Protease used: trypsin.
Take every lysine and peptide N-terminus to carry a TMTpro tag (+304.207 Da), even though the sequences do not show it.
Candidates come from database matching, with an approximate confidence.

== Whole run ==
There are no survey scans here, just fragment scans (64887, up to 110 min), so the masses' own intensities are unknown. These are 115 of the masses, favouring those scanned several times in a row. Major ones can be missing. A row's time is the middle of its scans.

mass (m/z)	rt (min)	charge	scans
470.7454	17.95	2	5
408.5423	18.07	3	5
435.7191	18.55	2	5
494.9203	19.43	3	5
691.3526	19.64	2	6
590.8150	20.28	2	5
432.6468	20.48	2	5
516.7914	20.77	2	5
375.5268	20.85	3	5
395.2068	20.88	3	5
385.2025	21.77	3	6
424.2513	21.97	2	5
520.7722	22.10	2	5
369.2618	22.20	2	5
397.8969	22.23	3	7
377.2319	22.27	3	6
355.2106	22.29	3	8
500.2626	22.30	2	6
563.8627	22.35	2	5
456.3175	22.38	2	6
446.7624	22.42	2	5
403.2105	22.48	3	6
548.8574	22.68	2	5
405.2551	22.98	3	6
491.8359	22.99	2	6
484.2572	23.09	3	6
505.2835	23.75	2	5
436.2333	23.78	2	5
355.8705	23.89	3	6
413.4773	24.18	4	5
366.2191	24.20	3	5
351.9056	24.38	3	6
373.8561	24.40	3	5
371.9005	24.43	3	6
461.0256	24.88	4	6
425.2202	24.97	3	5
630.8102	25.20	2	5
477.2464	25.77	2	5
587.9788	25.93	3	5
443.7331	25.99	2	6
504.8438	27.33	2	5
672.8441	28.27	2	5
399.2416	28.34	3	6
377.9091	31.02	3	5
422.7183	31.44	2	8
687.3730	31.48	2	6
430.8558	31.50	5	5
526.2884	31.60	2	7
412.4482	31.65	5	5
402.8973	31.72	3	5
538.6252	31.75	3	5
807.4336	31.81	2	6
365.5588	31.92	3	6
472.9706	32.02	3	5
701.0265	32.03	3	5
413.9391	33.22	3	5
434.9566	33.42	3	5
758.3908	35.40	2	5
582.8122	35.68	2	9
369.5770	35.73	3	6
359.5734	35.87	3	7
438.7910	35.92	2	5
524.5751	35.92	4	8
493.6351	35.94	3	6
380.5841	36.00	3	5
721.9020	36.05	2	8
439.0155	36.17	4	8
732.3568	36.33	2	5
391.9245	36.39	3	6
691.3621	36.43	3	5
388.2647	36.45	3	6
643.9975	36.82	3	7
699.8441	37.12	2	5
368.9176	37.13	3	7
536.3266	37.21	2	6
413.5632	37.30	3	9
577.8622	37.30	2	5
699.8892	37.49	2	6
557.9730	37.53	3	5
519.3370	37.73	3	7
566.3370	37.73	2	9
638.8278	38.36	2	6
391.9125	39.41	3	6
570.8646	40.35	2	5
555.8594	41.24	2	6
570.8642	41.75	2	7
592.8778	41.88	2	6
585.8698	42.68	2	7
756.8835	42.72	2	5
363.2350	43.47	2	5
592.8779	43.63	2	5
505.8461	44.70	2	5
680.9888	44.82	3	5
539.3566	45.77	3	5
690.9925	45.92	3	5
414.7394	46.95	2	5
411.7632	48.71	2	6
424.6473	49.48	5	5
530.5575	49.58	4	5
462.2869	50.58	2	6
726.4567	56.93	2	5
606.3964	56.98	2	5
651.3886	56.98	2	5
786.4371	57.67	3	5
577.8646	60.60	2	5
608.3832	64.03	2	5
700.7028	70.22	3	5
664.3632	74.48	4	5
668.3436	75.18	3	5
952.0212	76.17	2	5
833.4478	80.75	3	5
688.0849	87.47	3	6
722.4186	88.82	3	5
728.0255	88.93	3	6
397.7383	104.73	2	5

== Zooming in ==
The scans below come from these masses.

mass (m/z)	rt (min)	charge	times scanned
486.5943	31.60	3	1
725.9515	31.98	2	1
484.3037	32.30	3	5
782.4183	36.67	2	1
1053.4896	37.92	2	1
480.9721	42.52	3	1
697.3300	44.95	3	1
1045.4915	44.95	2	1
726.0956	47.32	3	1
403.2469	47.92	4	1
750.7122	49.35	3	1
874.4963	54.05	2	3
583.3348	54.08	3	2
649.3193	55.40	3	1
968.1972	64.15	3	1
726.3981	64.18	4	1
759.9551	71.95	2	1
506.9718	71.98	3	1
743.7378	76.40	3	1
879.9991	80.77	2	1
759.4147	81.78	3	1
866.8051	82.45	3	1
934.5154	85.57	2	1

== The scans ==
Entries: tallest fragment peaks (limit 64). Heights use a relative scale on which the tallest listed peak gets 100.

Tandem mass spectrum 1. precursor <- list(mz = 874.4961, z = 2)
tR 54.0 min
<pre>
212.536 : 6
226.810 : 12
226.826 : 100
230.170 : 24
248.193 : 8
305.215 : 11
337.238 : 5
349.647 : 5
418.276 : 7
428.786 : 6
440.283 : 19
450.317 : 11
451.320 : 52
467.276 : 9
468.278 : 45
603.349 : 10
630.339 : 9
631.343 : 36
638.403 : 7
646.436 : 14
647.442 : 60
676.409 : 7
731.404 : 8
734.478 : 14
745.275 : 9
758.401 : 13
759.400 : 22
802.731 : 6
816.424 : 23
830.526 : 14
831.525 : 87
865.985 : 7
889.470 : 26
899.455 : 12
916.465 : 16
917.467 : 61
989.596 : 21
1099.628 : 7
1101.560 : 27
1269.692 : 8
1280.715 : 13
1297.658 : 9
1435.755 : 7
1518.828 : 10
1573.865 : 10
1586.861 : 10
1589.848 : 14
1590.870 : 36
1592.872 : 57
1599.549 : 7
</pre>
Assignment: YYQGTPSPVK, 0.99
Labelled peaks:
- y1+, 451.320
- y3+, 647.442
- y4+, 734.478
- y5+, 831.525
- y7+, 989.596
- y9+, 1280.715
- b1+, 468.278
- b2+, 631.343
- b3+, 759.400
- b4+, 816.424
- b5+, 917.467
- b7+, 1101.560
- b5-H2O+, 899.455
- a1+, 440.283
- a2+, 603.349
- a3+, 731.404
- a5+, 889.470
- parent-NH3++, 865.985
- whole tag, 305.215

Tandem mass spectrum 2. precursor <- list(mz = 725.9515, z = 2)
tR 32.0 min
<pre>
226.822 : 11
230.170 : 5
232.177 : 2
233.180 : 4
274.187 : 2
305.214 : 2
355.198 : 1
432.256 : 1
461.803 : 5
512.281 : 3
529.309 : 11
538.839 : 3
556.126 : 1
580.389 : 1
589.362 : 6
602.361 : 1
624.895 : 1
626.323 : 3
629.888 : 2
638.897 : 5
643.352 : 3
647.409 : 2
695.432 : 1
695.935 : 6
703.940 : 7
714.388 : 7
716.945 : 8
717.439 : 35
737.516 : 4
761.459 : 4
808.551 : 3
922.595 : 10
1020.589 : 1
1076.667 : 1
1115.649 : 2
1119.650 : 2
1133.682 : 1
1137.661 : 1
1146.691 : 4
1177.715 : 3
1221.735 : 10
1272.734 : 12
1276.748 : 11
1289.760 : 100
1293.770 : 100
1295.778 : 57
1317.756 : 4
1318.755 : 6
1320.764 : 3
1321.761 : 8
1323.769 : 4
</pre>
Assignment: KANPGTVR, 0.99
Labelled peaks:
- y2+, 274.187
- y4+, 432.256
- y5+, 529.309
- y6+, 643.352
- y7+, 714.388
- b1+, 737.516
- b2+, 808.551
- b3+, 922.595
- b5+, 1076.667
- b5++, 538.839
- b6+, 1177.715
- b6++, 589.362
- b7++, 638.897
- y5-NH3+, 512.281
- y6-NH3+, 626.323
- b7-H2O++, 629.888
- parent-H2O++, 716.945
- parent-NH3++, 717.439
- int PGTV, 355.198
- whole tag, 305.214

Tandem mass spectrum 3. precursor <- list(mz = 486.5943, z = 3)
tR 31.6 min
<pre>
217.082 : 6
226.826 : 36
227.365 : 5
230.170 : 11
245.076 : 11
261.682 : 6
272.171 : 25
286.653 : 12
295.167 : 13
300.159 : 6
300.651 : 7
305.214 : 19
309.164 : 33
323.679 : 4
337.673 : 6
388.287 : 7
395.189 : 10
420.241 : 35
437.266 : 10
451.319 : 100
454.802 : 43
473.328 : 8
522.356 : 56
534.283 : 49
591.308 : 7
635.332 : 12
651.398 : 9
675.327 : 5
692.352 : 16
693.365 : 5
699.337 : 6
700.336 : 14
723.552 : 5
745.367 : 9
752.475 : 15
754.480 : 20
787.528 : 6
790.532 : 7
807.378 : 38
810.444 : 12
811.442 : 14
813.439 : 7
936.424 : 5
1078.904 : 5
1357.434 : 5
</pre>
Assignment: DNTGDEAK, 0.99
Labelled peaks:
- y1+, 451.319
- y2+, 522.356
- y2++, 261.682
- y3+, 651.398
- b1+, 420.241
- b2+, 534.283
- b3+, 635.332
- b4+, 692.352
- b5+, 807.378
- b6+, 936.424
- b4-NH3+, 675.327
- int DE-CO, 217.082
- int DE, 245.076
- whole tag, 305.214

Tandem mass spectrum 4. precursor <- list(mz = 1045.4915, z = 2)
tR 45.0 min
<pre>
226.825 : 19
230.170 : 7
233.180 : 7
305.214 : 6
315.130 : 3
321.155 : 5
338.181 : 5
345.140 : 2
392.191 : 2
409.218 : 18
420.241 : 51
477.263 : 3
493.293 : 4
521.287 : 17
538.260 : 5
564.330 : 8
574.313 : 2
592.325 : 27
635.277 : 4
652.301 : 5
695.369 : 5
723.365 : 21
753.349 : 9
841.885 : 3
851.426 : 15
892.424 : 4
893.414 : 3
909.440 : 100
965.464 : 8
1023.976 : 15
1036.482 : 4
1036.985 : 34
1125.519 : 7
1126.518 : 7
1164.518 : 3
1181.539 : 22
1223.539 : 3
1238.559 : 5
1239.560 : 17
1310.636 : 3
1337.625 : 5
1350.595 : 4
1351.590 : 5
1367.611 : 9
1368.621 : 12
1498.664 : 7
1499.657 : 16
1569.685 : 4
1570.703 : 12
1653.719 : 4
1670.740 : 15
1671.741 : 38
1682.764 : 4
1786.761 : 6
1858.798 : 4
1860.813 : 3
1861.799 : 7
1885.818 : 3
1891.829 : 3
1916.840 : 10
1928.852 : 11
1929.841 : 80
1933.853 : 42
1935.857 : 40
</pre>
Assignment: DTAMQNTDGVTNEAYR, 0.99
Labelled peaks:
- y2+, 338.181
- y3+, 409.218
- y4+, 538.260
- y5+, 652.301
- y6+, 753.349
- y8+, 909.440
- y10+, 1125.519
- y11+, 1239.560
- y12+, 1367.611
- y13+, 1498.664
- y14+, 1569.685
- y15+, 1670.740
- b1+, 420.241
- b2+, 521.287
- b3+, 592.325
- b4+, 723.365
- b5+, 851.426
- b6+, 965.464
- b8+, 1181.539
- b9+, 1238.559
- b10+, 1337.625
- y2-NH3+, 321.155
- y3-NH3+, 392.191
- y5-NH3+, 635.277
- y12-NH3+, 1350.595
- y15-NH3+, 1653.719
- b3-H2O+, 574.313
- b8-NH3+, 1164.518
- a2+, 493.293
- a3+, 564.330
- a4+, 695.369
- parent-H2O++, 1036.482
- parent-NH3++, 1036.985
- int NEA, 315.130
- int TNE, 345.140
- whole tag, 305.214
- y10+ 13C, 1126.518
- y12-NH3+ 13C, 1351.590
- y12+ 13C, 1368.621

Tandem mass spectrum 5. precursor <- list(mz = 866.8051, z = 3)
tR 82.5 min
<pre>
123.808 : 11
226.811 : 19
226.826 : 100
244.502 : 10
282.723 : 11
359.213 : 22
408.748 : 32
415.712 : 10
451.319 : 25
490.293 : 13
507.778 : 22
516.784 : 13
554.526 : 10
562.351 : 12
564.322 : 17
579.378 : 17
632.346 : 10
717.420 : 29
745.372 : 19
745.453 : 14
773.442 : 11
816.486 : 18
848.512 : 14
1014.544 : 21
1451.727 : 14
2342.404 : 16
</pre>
Assignment: ANINVESLAATLDQQM(+15.99)QK, 0.90
Labelled peaks:
- y1+, 451.319
- y2+, 579.378
- b2+, 490.293
- b4+, 717.420
- b5+, 816.486
- y2-NH3+, 562.351
- b7-H2O+, 1014.544

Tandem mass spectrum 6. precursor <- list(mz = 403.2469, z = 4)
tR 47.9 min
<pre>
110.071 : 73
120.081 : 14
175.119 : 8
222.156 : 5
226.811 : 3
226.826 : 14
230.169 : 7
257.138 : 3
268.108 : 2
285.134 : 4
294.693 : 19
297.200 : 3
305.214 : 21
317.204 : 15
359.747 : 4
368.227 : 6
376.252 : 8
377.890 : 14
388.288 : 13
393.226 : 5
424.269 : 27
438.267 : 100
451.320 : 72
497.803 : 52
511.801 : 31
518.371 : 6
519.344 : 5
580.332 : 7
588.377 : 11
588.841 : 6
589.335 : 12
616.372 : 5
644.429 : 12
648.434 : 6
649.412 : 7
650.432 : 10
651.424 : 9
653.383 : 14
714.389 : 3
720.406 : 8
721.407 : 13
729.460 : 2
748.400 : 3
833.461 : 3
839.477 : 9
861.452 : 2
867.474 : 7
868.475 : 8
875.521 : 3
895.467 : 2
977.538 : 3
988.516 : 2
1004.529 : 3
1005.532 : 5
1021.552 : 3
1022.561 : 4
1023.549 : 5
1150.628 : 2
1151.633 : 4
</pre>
Assignment: ATRIEFHK, 0.99
Labelled peaks:
- y1+, 451.320
- y2+, 588.377
- y2++, 294.693
- y3++, 368.227
- b1+, 376.252
- b3++, 317.204
- b5+, 875.521
- b5++, 438.267
- b6++, 511.801
- b7++, 580.332
- b3-NH3+, 616.372
- b4-NH3+, 729.460
- int FH-CO, 257.138
- int FH, 285.134
- imm. H, 110.071
- imm. F, 120.081
- whole tag, 305.214

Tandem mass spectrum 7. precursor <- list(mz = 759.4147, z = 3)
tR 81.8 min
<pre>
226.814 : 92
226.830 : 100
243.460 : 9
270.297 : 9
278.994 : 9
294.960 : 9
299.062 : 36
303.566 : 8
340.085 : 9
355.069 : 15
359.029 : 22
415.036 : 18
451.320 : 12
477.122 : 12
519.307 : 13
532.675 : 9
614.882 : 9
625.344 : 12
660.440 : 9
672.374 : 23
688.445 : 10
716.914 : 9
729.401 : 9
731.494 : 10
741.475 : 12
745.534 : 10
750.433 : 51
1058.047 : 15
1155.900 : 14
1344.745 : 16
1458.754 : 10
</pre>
Assignment: no reliable match

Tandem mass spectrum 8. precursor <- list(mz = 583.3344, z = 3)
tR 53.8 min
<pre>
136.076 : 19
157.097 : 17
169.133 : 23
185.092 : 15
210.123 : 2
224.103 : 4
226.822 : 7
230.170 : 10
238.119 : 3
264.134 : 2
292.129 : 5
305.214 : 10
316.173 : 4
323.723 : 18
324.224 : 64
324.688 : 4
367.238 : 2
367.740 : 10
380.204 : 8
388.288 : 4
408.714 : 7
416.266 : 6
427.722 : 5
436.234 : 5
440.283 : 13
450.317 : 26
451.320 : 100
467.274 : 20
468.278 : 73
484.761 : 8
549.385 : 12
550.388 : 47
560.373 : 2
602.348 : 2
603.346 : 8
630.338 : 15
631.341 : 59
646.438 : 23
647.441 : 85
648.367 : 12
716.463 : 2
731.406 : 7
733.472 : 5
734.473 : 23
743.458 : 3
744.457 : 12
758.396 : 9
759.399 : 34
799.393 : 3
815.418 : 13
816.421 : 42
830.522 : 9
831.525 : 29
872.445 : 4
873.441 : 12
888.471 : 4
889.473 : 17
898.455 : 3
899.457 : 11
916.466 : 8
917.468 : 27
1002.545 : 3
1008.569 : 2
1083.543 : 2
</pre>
Same neutral mass as scan 1, at another charge and at about the same time. The peaks in common include scan 1's b2+, b3+, b4+, b5+, y1+, y3+, y4+ and y5+.
Assignment: YYQGTPSPVK, 0.99
Labelled peaks:
- y1+, 451.320
- y2+, 550.388
- y3+, 647.441
- y3++, 324.224
- y4+, 734.473
- y4++, 367.740
- y5+, 831.525
- y5++, 416.266
- b1+, 468.278
- b2+, 631.341
- b3+, 759.399
- b4+, 816.421
- b5+, 917.468
- y4-H2O+, 716.463
- b4-NH3+, 799.393
- b5-H2O+, 899.457
- b7-H2O+, 1083.543
- a1+, 440.283
- a2+, 603.346
- a3+, 731.406
- a5+, 889.473
- int PS-CO, 157.097
- int PS, 185.092
- int YQ-CO, 264.134
- int YQ, 292.129
- imm. Y, 136.076
- whole tag, 305.214

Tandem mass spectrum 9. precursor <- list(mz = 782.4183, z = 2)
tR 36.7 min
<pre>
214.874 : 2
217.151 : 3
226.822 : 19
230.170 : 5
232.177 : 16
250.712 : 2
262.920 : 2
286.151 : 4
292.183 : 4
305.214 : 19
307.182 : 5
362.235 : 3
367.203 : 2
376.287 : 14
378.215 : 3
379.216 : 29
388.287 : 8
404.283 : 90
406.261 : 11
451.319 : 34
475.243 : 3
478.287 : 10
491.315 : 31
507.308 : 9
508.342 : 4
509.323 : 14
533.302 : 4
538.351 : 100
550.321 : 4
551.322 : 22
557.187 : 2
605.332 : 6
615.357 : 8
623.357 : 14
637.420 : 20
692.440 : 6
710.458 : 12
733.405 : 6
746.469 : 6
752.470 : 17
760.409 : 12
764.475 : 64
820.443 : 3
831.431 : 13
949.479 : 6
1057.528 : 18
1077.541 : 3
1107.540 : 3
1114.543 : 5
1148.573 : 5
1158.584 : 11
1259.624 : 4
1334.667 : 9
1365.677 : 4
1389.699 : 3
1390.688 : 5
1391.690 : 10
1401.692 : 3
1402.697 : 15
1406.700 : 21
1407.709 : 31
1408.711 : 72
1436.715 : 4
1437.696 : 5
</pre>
Assignment: TTPESEQALQR, 0.90
Labelled peaks:
- y5+, 615.357
- y7+, 831.431
- y9+, 1057.528
- y10+, 1158.584
- b1+, 406.261
- b2+, 507.308
- b4+, 733.405
- b5+, 820.443
- b6+, 949.479
- b7+, 1077.541
- b8+, 1148.573
- y2-NH3+, 286.151
- whole tag, 305.214

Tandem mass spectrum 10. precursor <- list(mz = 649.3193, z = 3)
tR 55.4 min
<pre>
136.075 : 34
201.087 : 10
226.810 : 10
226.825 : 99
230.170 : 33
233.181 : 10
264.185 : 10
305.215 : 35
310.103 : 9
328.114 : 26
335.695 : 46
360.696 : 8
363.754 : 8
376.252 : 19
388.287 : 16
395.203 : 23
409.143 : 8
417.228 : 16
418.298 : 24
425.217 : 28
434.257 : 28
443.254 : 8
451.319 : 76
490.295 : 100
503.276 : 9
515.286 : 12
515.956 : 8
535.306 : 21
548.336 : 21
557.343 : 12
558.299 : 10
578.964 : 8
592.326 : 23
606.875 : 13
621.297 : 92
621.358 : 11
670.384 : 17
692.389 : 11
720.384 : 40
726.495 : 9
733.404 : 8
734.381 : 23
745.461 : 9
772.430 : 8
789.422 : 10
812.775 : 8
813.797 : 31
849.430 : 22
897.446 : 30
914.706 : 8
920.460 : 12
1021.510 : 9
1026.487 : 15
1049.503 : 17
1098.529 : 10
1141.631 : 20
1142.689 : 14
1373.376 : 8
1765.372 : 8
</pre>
Assignment: ETGQEAEYLPEGYR, 0.99
Labelled peaks:
- y3+, 395.203
- y5+, 621.297
- y6+, 734.381
- y7+, 897.446
- y8+, 1026.487
- b1+, 434.257
- b2+, 535.306
- b3+, 592.326
- b4+, 720.384
- b5+, 849.430
- b6+, 920.460
- b7+, 1049.503
- a4+, 692.389
- a7+, 1021.510
- imm. Y, 136.075
- whole tag, 305.215

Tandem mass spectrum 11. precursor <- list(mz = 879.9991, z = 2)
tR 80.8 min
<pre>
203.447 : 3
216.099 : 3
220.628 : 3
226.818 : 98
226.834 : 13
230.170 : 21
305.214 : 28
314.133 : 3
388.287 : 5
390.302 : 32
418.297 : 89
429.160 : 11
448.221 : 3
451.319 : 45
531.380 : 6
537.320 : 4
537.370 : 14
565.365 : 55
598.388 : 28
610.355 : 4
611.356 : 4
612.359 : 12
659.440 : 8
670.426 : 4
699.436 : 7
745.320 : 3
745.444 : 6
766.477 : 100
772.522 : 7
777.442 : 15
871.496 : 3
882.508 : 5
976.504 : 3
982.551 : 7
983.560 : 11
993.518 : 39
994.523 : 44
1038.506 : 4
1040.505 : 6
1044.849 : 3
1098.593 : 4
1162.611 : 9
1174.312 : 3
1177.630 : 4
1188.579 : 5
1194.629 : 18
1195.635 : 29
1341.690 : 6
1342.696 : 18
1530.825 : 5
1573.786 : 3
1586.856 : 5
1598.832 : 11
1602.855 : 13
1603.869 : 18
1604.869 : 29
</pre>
Assignment: LFPDTDPAFK, 0.99
Labelled peaks:
- y1+, 451.319
- y2+, 598.388
- y4+, 766.477
- y6+, 982.551
- y8+, 1194.629
- y9+, 1341.690
- b1+, 418.297
- b2+, 565.365
- b4+, 777.442
- b6+, 993.518
- a1+, 390.302
- a2+, 537.370
- int PDT, 314.133
- int PDTD, 429.160
- whole tag, 305.214
- b6+ 13C, 994.523

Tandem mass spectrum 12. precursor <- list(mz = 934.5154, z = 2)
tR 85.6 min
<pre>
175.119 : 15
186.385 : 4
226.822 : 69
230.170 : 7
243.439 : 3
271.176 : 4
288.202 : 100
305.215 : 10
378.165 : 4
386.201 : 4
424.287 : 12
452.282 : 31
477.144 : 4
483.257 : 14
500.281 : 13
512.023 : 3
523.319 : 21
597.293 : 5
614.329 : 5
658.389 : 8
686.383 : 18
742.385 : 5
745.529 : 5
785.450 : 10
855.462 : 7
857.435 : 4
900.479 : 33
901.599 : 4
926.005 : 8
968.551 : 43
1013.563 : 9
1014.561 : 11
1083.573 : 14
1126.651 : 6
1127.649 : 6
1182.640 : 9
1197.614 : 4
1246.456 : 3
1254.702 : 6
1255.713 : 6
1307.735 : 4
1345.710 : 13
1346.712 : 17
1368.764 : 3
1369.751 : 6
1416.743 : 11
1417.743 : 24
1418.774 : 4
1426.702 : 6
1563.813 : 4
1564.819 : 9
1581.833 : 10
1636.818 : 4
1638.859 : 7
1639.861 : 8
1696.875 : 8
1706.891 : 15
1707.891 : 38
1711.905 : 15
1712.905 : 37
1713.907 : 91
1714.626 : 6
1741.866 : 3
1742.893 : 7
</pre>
Assignment: FAYVDILQNPDIR, 0.99
Labelled peaks:
- y1+, 175.119
- y2+, 288.202
- y4+, 500.281
- y5+, 614.329
- y6+, 742.385
- y7+, 855.462
- y8+, 968.551
- y9+, 1083.573
- y10+, 1182.640
- y11+, 1345.710
- y12+, 1416.743
- b1+, 452.282
- b2+, 523.319
- b3+, 686.383
- b4+, 785.450
- b5+, 900.479
- b6+, 1013.563
- b7+, 1126.651
- b8+, 1254.702
- y2-NH3+, 271.176
- y3-NH3+, 386.201
- y4-NH3+, 483.257
- y5-NH3+, 597.293
- b11-NH3+, 1563.813
- a1+, 424.287
- a3+, 658.389
- parent-NH3++, 926.005
- int YVD, 378.165
- whole tag, 305.215
- b6+ 13C, 1014.561
- b7+ 13C, 1127.649
- b8+ 13C, 1255.713
- y11+ 13C, 1346.712

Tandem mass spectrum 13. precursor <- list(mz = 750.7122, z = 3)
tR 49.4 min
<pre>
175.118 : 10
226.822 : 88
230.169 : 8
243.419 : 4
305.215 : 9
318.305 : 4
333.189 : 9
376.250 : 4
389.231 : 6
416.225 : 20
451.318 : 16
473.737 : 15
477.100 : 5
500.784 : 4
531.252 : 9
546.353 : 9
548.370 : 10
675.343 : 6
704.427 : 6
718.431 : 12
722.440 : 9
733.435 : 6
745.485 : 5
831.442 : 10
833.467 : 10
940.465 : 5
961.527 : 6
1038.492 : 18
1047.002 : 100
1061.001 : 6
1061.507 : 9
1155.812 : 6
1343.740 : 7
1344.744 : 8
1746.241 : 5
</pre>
Assignment: GAISAQ(+0.98)QLDDDRAAAESAR, 0.95
Labelled peaks:
- y1+, 175.118
- y3+, 333.189
- y7+, 675.343
- y8+, 831.442
- y8++, 416.225
- y9++, 473.737
- y10+, 1061.507
- y10++, 531.252
- b3+, 546.353
- b5+, 704.427
- b6+, 833.467
- b7+, 961.527
- whole tag, 305.215

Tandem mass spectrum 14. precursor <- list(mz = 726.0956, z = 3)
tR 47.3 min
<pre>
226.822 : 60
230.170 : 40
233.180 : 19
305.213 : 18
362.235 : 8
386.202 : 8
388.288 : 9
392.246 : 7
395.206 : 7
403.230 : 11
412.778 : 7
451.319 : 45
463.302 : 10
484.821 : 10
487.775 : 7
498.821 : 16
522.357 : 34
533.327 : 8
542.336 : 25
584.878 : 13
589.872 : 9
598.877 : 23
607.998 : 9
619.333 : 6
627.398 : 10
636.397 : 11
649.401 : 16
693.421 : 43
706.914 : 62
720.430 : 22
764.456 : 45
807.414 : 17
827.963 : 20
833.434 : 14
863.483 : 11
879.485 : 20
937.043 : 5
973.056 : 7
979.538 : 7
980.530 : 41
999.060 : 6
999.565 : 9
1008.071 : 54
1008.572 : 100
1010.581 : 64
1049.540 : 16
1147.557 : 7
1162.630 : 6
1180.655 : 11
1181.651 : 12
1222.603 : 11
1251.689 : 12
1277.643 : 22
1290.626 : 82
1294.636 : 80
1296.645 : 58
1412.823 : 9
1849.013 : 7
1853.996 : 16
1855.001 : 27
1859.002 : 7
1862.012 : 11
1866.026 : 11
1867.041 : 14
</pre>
Assignment: SKTASLTDAGNAK, 0.99
Labelled peaks:
- y1+, 451.319
- y2+, 522.357
- y3+, 636.397
- y4+, 693.421
- y5+, 764.456
- y6+, 879.485
- y7+, 980.530
- y9+, 1180.655
- y10+, 1251.689
- b1+, 392.246
- b2++, 412.778
- b3++, 463.302
- b4++, 498.821
- b5++, 542.336
- b6++, 598.877
- b7++, 649.401
- b8+, 1412.823
- b8++, 706.914
- b11++, 827.963
- b12++, 863.483
- y9-H2O+, 1162.630
- b5-H2O++, 533.327
- b6-H2O++, 589.872
- whole tag, 305.213
- y9+ 13C, 1181.651
Another precursor seems to contribute: GAGETSIELDR (2+, m/z 726.39): y3+ 403.230, b4+ 619.333, b6+ 807.414, y7+ 833.434, b8+ 1049.540

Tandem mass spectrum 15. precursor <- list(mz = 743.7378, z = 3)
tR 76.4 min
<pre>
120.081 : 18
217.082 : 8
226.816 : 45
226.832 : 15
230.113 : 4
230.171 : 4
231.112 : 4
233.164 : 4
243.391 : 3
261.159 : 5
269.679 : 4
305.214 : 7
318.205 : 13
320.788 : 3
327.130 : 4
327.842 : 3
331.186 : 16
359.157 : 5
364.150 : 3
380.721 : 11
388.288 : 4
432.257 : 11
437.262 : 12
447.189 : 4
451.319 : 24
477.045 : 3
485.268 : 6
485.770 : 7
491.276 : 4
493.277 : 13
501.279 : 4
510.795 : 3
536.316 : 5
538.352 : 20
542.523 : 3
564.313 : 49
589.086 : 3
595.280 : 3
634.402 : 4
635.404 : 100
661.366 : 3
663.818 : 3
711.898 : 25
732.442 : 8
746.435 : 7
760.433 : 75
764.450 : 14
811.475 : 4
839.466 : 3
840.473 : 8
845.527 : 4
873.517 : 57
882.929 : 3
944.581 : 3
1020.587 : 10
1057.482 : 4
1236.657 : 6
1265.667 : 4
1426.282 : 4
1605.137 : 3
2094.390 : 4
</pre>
Assignment: GMAPVLFTDTQEPSK, 0.99
Labelled peaks:
- y1+, 451.319
- y2+, 538.352
- y2++, 269.679
- y3+, 635.404
- y3++, 318.205
- y4+, 764.450
- b2+, 493.277
- b3+, 564.313
- b4+, 661.366
- b5+, 760.433
- b6+, 873.517
- b7+, 1020.587
- b9+, 1236.657
- y4-H2O+, 746.435
- a3+, 536.316
- a5+, 732.442
- a6+, 845.527
- int TD, 217.082
- int TQ, 230.113
- int LF-CO, 233.164
- int LF, 261.159
- int TQE, 359.157
- int FTD, 364.150
- imm. F, 120.081
- whole tag, 305.214

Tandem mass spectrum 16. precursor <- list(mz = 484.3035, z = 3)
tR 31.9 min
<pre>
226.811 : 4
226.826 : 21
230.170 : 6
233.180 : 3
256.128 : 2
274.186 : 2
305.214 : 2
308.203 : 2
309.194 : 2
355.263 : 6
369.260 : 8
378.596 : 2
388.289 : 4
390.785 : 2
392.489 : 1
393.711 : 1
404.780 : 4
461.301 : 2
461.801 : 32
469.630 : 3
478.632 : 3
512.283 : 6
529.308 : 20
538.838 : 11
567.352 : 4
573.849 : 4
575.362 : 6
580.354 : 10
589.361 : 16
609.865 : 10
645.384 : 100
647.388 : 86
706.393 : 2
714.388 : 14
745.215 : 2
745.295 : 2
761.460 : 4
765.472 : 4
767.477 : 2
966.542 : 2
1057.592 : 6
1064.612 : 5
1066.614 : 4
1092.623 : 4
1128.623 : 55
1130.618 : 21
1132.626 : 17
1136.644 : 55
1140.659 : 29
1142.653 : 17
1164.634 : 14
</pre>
Same neutral mass as scan 2, at another charge and at about the same time. Recurring here: that scan's b5++, b6++, y2+, y5+ and y7+.
Assignment: KANPGTVR, 0.98
Labelled peaks:
- y2+, 274.186
- y5+, 529.308
- y7+, 714.388
- b1++, 369.260
- b2++, 404.780
- b3++, 461.801
- b5++, 538.838
- b6++, 589.361
- y5-NH3+, 512.283
- b6-H2O++, 580.354
- parent-NH3+++, 478.632
- whole tag, 305.214

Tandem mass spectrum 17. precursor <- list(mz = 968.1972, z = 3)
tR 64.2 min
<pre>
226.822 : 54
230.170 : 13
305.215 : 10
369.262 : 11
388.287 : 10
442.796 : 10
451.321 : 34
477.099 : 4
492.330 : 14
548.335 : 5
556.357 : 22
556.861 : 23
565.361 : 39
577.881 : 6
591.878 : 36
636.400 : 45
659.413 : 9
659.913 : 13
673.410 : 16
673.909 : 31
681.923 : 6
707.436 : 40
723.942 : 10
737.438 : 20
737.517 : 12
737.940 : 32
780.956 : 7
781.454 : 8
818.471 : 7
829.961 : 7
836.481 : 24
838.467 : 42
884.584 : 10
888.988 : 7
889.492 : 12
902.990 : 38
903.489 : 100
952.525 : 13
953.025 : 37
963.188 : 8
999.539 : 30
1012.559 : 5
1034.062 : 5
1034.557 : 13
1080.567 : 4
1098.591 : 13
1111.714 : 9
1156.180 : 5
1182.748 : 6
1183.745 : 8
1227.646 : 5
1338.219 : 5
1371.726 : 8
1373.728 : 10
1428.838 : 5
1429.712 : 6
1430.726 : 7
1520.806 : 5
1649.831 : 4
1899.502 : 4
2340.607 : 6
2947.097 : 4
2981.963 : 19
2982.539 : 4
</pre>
Assignment: KFVQAYQSDEVYEAANK, 0.99
Labelled peaks:
- y1+, 451.321
- y2+, 565.361
- y3+, 636.400
- y4+, 707.436
- y5+, 836.481
- y6+, 999.539
- y8+, 1227.646
- y10+, 1429.712
- b1+, 737.517
- b1++, 369.262
- b2+, 884.584
- b2++, 442.796
- b3++, 492.330
- b4+, 1111.714
- b4++, 556.357
- b5+, 1182.748
- b5++, 591.878
- b6++, 673.410
- b7++, 737.438
- b8++, 780.956
- b9++, 838.467
- b10++, 902.990
- b11++, 952.525
- b12++, 1034.062
- y2-NH3+, 548.335
- y5-H2O+, 818.471
- b9-NH3++, 829.961
- whole tag, 305.215
- b4++ 13C, 556.861
- b7++ 13C, 737.940
- b8++ 13C, 781.454
- b5+ 13C, 1183.745
- y10+ 13C, 1430.726

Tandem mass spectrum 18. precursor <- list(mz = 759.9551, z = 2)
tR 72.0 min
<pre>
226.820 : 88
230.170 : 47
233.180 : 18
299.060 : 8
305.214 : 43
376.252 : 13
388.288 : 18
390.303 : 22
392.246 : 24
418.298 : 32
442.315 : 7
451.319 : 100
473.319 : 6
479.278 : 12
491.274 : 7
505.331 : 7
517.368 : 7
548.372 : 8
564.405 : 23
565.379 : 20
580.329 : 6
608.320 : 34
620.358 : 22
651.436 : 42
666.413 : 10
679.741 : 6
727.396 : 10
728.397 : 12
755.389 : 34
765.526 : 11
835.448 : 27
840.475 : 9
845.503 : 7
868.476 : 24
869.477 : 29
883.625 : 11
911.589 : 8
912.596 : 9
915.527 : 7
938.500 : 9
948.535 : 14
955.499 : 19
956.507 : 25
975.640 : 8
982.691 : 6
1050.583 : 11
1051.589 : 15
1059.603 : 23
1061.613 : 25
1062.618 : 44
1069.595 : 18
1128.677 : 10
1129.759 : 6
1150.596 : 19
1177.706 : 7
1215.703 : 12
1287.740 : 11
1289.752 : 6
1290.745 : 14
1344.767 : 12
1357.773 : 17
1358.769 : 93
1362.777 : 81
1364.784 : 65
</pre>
Assignment: SSEFLSLK, 0.99
Labelled peaks:
- y1+, 451.319
- y2+, 564.405
- y3+, 651.436
- y5+, 911.589
- b1+, 392.246
- b2+, 479.278
- b3+, 608.320
- b4+, 755.389
- b5+, 868.476
- b6+, 955.499
- b7-H2O+, 1050.583
- a3+, 580.329
- a4+, 727.396
- a5+, 840.475
- whole tag, 305.214
- y5+ 13C, 912.596

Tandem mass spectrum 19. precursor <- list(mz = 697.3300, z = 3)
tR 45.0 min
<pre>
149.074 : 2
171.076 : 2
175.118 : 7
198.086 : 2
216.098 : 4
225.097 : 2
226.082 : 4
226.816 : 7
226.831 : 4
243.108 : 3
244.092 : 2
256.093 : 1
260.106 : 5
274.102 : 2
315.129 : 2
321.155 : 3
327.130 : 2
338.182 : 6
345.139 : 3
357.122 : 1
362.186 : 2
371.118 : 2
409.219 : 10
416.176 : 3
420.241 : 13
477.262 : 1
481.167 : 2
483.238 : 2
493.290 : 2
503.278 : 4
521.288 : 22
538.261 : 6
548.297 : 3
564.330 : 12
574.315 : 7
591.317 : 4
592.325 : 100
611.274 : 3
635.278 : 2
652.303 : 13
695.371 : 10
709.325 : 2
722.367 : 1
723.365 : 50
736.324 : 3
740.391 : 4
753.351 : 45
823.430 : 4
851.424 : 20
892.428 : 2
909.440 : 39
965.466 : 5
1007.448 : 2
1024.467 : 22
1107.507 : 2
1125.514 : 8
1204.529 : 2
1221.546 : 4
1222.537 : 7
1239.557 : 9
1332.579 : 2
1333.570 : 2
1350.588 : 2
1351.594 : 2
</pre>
The same neutral mass as scan 4, in a different charge state and at about the same time. The peaks in common include that scan's y2+, y3+, y4+, y5+, y6+, y8+, y10+ and y11+.
Assignment: DTAMQNTDGVTNEAYR, 0.99
Labelled peaks:
- y1+, 175.118
- y2+, 338.182
- y3+, 409.219
- y4+, 538.261
- y5+, 652.303
- y6+, 753.351
- y8+, 909.440
- y9+, 1024.467
- y10+, 1125.514
- y11+, 1239.557
- b1+, 420.241
- b2+, 521.288
- b3+, 592.325
- b4+, 723.365
- b5+, 851.424
- b6+, 965.466
- y2-NH3+, 321.155
- y5-NH3+, 635.278
- y6-NH3+, 736.324
- y9-NH3+, 1007.448
- y10-H2O+, 1107.507
- y11-NH3+, 1222.537
- y11-H2O++, 611.274
- y12-NH3+, 1350.588
- b2-H2O+, 503.278
- b3-H2O+, 574.315
- a2+, 493.290
- a3+, 564.330
- a4+, 695.371
- a5+, 823.430
- int NT-H2O, 198.086
- int NT, 216.098
- int NE-H2O, 226.082
- int QN, 243.108
- int NE, 244.092
- int TDG-H2O, 256.093
- int MQ, 260.106
- int TDG, 274.102
- int NEA, 315.129
- int TNE-H2O, 327.130
- int TNE, 345.139
- int TNEA, 416.176
- y12-NH3+ 13C, 1351.594

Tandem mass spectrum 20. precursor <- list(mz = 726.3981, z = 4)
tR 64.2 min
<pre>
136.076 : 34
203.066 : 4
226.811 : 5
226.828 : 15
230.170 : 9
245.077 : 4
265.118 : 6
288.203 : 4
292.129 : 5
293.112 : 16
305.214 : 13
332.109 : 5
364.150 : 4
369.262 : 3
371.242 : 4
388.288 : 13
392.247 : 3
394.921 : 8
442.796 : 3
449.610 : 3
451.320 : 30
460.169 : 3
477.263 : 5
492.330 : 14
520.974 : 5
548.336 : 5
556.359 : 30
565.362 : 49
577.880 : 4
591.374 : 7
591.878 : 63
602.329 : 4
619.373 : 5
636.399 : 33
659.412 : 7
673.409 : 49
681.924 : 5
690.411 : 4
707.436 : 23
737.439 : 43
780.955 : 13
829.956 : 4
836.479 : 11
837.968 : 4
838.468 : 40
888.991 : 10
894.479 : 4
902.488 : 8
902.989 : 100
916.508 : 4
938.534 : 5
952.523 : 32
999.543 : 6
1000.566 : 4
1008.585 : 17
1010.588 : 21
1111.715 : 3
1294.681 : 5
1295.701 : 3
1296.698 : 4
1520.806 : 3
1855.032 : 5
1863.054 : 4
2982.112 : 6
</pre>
The same neutral mass as scan 17, at another charge and at about the same time. Recurring here: scan 17's b10++, b11++, y1+, y2+, y3+, y4+, y5+ and y6+.
Assignment: KFVQAYQSDEVYEAANK, 0.99
Labelled peaks:
- y1+, 451.320
- y2+, 565.362
- y3+, 636.399
- y4+, 707.436
- y5+, 836.479
- y6+, 999.543
- b1++, 369.262
- b2++, 442.796
- b3++, 492.330
- b4+, 1111.715
- b4++, 556.359
- b5++, 591.878
- b6++, 673.409
- b7++, 737.439
- b8++, 780.955
- b9++, 838.468
- b10++, 902.989
- b11++, 952.523
- y2-NH3+, 548.336
- y3-NH3+, 619.373
- y4-NH3+, 690.411
- b9-NH3++, 829.956
- b10-NH3++, 894.479
- int SD, 203.066
- int DE, 245.077
- int YE-CO, 265.118
- int YQ, 292.129
- int YE, 293.112
- int SDE, 332.109
- int YEA, 364.150
- int QSDE, 460.169
- imm. Y, 136.076
- whole tag, 305.214

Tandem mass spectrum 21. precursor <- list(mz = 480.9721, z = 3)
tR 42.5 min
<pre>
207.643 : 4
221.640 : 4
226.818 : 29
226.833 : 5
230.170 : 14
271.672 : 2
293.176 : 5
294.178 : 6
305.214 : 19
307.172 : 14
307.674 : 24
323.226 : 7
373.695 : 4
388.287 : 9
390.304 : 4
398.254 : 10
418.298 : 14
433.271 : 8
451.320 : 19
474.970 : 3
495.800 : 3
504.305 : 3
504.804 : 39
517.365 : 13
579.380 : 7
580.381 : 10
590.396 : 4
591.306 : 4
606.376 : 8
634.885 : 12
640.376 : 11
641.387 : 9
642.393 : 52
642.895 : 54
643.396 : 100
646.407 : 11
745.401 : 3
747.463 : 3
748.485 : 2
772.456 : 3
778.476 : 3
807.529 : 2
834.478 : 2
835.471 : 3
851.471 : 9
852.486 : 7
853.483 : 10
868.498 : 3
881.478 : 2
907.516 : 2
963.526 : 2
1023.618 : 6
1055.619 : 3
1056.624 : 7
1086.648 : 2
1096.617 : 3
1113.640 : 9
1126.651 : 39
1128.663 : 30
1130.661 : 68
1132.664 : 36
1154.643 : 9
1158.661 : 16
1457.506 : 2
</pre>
Assignment: LVETSRK, 0.90
Labelled peaks:
- y1+, 451.320
- y4++, 398.254
- y6+, 1023.618
- b1+, 418.298
- b2+, 517.365
- b3+, 646.407
- b4+, 747.463
- b5+, 834.478
- b6++, 495.800
- y2-NH3+, 590.396
- y4-NH3+, 778.476
- y5-NH3+, 907.516
- a1+, 390.304
- parent-H2O+++, 474.970
- whole tag, 305.214

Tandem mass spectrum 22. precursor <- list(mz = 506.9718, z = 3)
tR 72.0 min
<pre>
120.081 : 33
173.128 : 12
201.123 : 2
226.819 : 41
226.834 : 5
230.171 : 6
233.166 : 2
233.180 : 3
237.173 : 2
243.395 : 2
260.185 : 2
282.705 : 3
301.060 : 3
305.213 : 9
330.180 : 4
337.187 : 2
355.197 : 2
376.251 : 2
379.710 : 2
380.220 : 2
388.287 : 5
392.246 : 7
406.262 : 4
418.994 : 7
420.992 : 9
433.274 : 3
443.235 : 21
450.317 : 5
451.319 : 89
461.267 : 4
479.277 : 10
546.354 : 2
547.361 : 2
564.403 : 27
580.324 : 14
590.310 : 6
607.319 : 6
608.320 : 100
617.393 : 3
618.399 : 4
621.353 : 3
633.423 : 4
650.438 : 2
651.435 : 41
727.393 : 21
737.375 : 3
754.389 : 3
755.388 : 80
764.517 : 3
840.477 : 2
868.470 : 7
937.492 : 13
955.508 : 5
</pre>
The same neutral mass as scan 18, in a different charge state and at about the same time. Shared peaks include that scan's b2+, b3+, b4+, b5+, b6+, y1+, y2+ and y3+.
Assignment: SSEFLSLK, 0.99
Labelled peaks:
- y1+, 451.319
- y2+, 564.403
- y2++, 282.705
- y3+, 651.435
- y4+, 764.517
- b1+, 392.246
- b2+, 479.277
- b3+, 608.320
- b4+, 755.388
- b5+, 868.470
- b6+, 955.508
- y3-H2O+, 633.423
- b2-H2O+, 461.267
- b3-H2O+, 590.310
- b4-H2O+, 737.375
- b6-H2O+, 937.492
- a3+, 580.324
- a4+, 727.393
- a5+, 840.477
- int LS-CO, 173.128
- int LS, 201.123
- imm. F, 120.081
- whole tag, 305.213

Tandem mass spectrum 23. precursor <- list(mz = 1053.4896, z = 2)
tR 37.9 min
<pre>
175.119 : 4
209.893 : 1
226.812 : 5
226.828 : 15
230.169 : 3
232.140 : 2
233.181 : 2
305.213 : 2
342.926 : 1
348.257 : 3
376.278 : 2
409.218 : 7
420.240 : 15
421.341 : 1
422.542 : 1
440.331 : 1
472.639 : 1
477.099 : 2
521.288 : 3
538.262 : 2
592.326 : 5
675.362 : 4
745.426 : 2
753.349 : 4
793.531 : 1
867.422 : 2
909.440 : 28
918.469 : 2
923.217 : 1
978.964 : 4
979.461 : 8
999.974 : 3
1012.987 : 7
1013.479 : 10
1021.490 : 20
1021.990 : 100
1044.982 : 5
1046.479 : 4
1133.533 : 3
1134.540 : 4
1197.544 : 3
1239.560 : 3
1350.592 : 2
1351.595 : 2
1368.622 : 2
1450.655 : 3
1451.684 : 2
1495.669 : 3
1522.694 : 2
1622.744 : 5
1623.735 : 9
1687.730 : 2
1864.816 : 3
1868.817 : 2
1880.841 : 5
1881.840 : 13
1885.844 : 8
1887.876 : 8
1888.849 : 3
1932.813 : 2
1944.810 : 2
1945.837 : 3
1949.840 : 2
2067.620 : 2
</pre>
Relative to scan 4, this peptide measures about 16.00 Da heavier. The peaks in common include scan 4's b1+, b2+, b3+, y3+, y4+, y6+, y8+ and y11+. Moved by the same mass: scan 4's b5+ to 867.422, b8+ to 1197.544.
Assignment: DTAM(+15.99)QNTDGVTNEAYR, 0.99
Labelled peaks:
- y1+, 175.119
- y3+, 409.218
- y4+, 538.262
- y6+, 753.349
- y8+, 909.440
- y11+, 1239.560
- b1+, 420.240
- b2+, 521.288
- b3+, 592.326
- b5+, 867.422
- b8+, 1197.544
- y12-NH3+, 1350.592
- y13-CH4SO+, 1450.655
- y15-CH4SO+, 1622.744
- b4-CH4SO+, 675.362
- b8-CH4SO+, 1133.533
- parent-CH4SO++, 1021.490
- parent-NH3++, 1044.982
- whole tag, 305.213
- b8-CH4SO+ 13C, 1134.540
- y12-NH3+ 13C, 1351.595

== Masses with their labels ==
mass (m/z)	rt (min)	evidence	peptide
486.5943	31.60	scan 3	DNTGDEAK
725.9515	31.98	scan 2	KANPGTVR
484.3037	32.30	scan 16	KANPGTVR
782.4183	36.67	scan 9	TTPESEQALQR
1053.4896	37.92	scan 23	DTAM(+15.99)QNTDGVTNEAYR
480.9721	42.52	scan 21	LVETSRK
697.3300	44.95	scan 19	DTAMQNTDGVTNEAYR
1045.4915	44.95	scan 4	DTAMQNTDGVTNEAYR
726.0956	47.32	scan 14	SKTASLTDAGNAK
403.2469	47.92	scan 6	ATRIEFHK
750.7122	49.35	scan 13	GAISAQ(+0.98)QLDDDRAAAESAR
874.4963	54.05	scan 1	YYQGTPSPVK
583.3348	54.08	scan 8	YYQGTPSPVK
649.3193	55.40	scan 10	ETGQEAEYLPEGYR
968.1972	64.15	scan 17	KFVQAYQSDEVYEAANK
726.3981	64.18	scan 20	KFVQAYQSDEVYEAANK
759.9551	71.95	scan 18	SSEFLSLK
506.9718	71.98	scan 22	SSEFLSLK
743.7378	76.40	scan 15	GMAPVLFTDTQEPSK
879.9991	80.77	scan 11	LFPDTDPAFK
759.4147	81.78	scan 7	not assigned
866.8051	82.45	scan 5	ANINVESLAATLDQQM(+15.99)QK
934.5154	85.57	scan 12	FAYVDILQNPDIR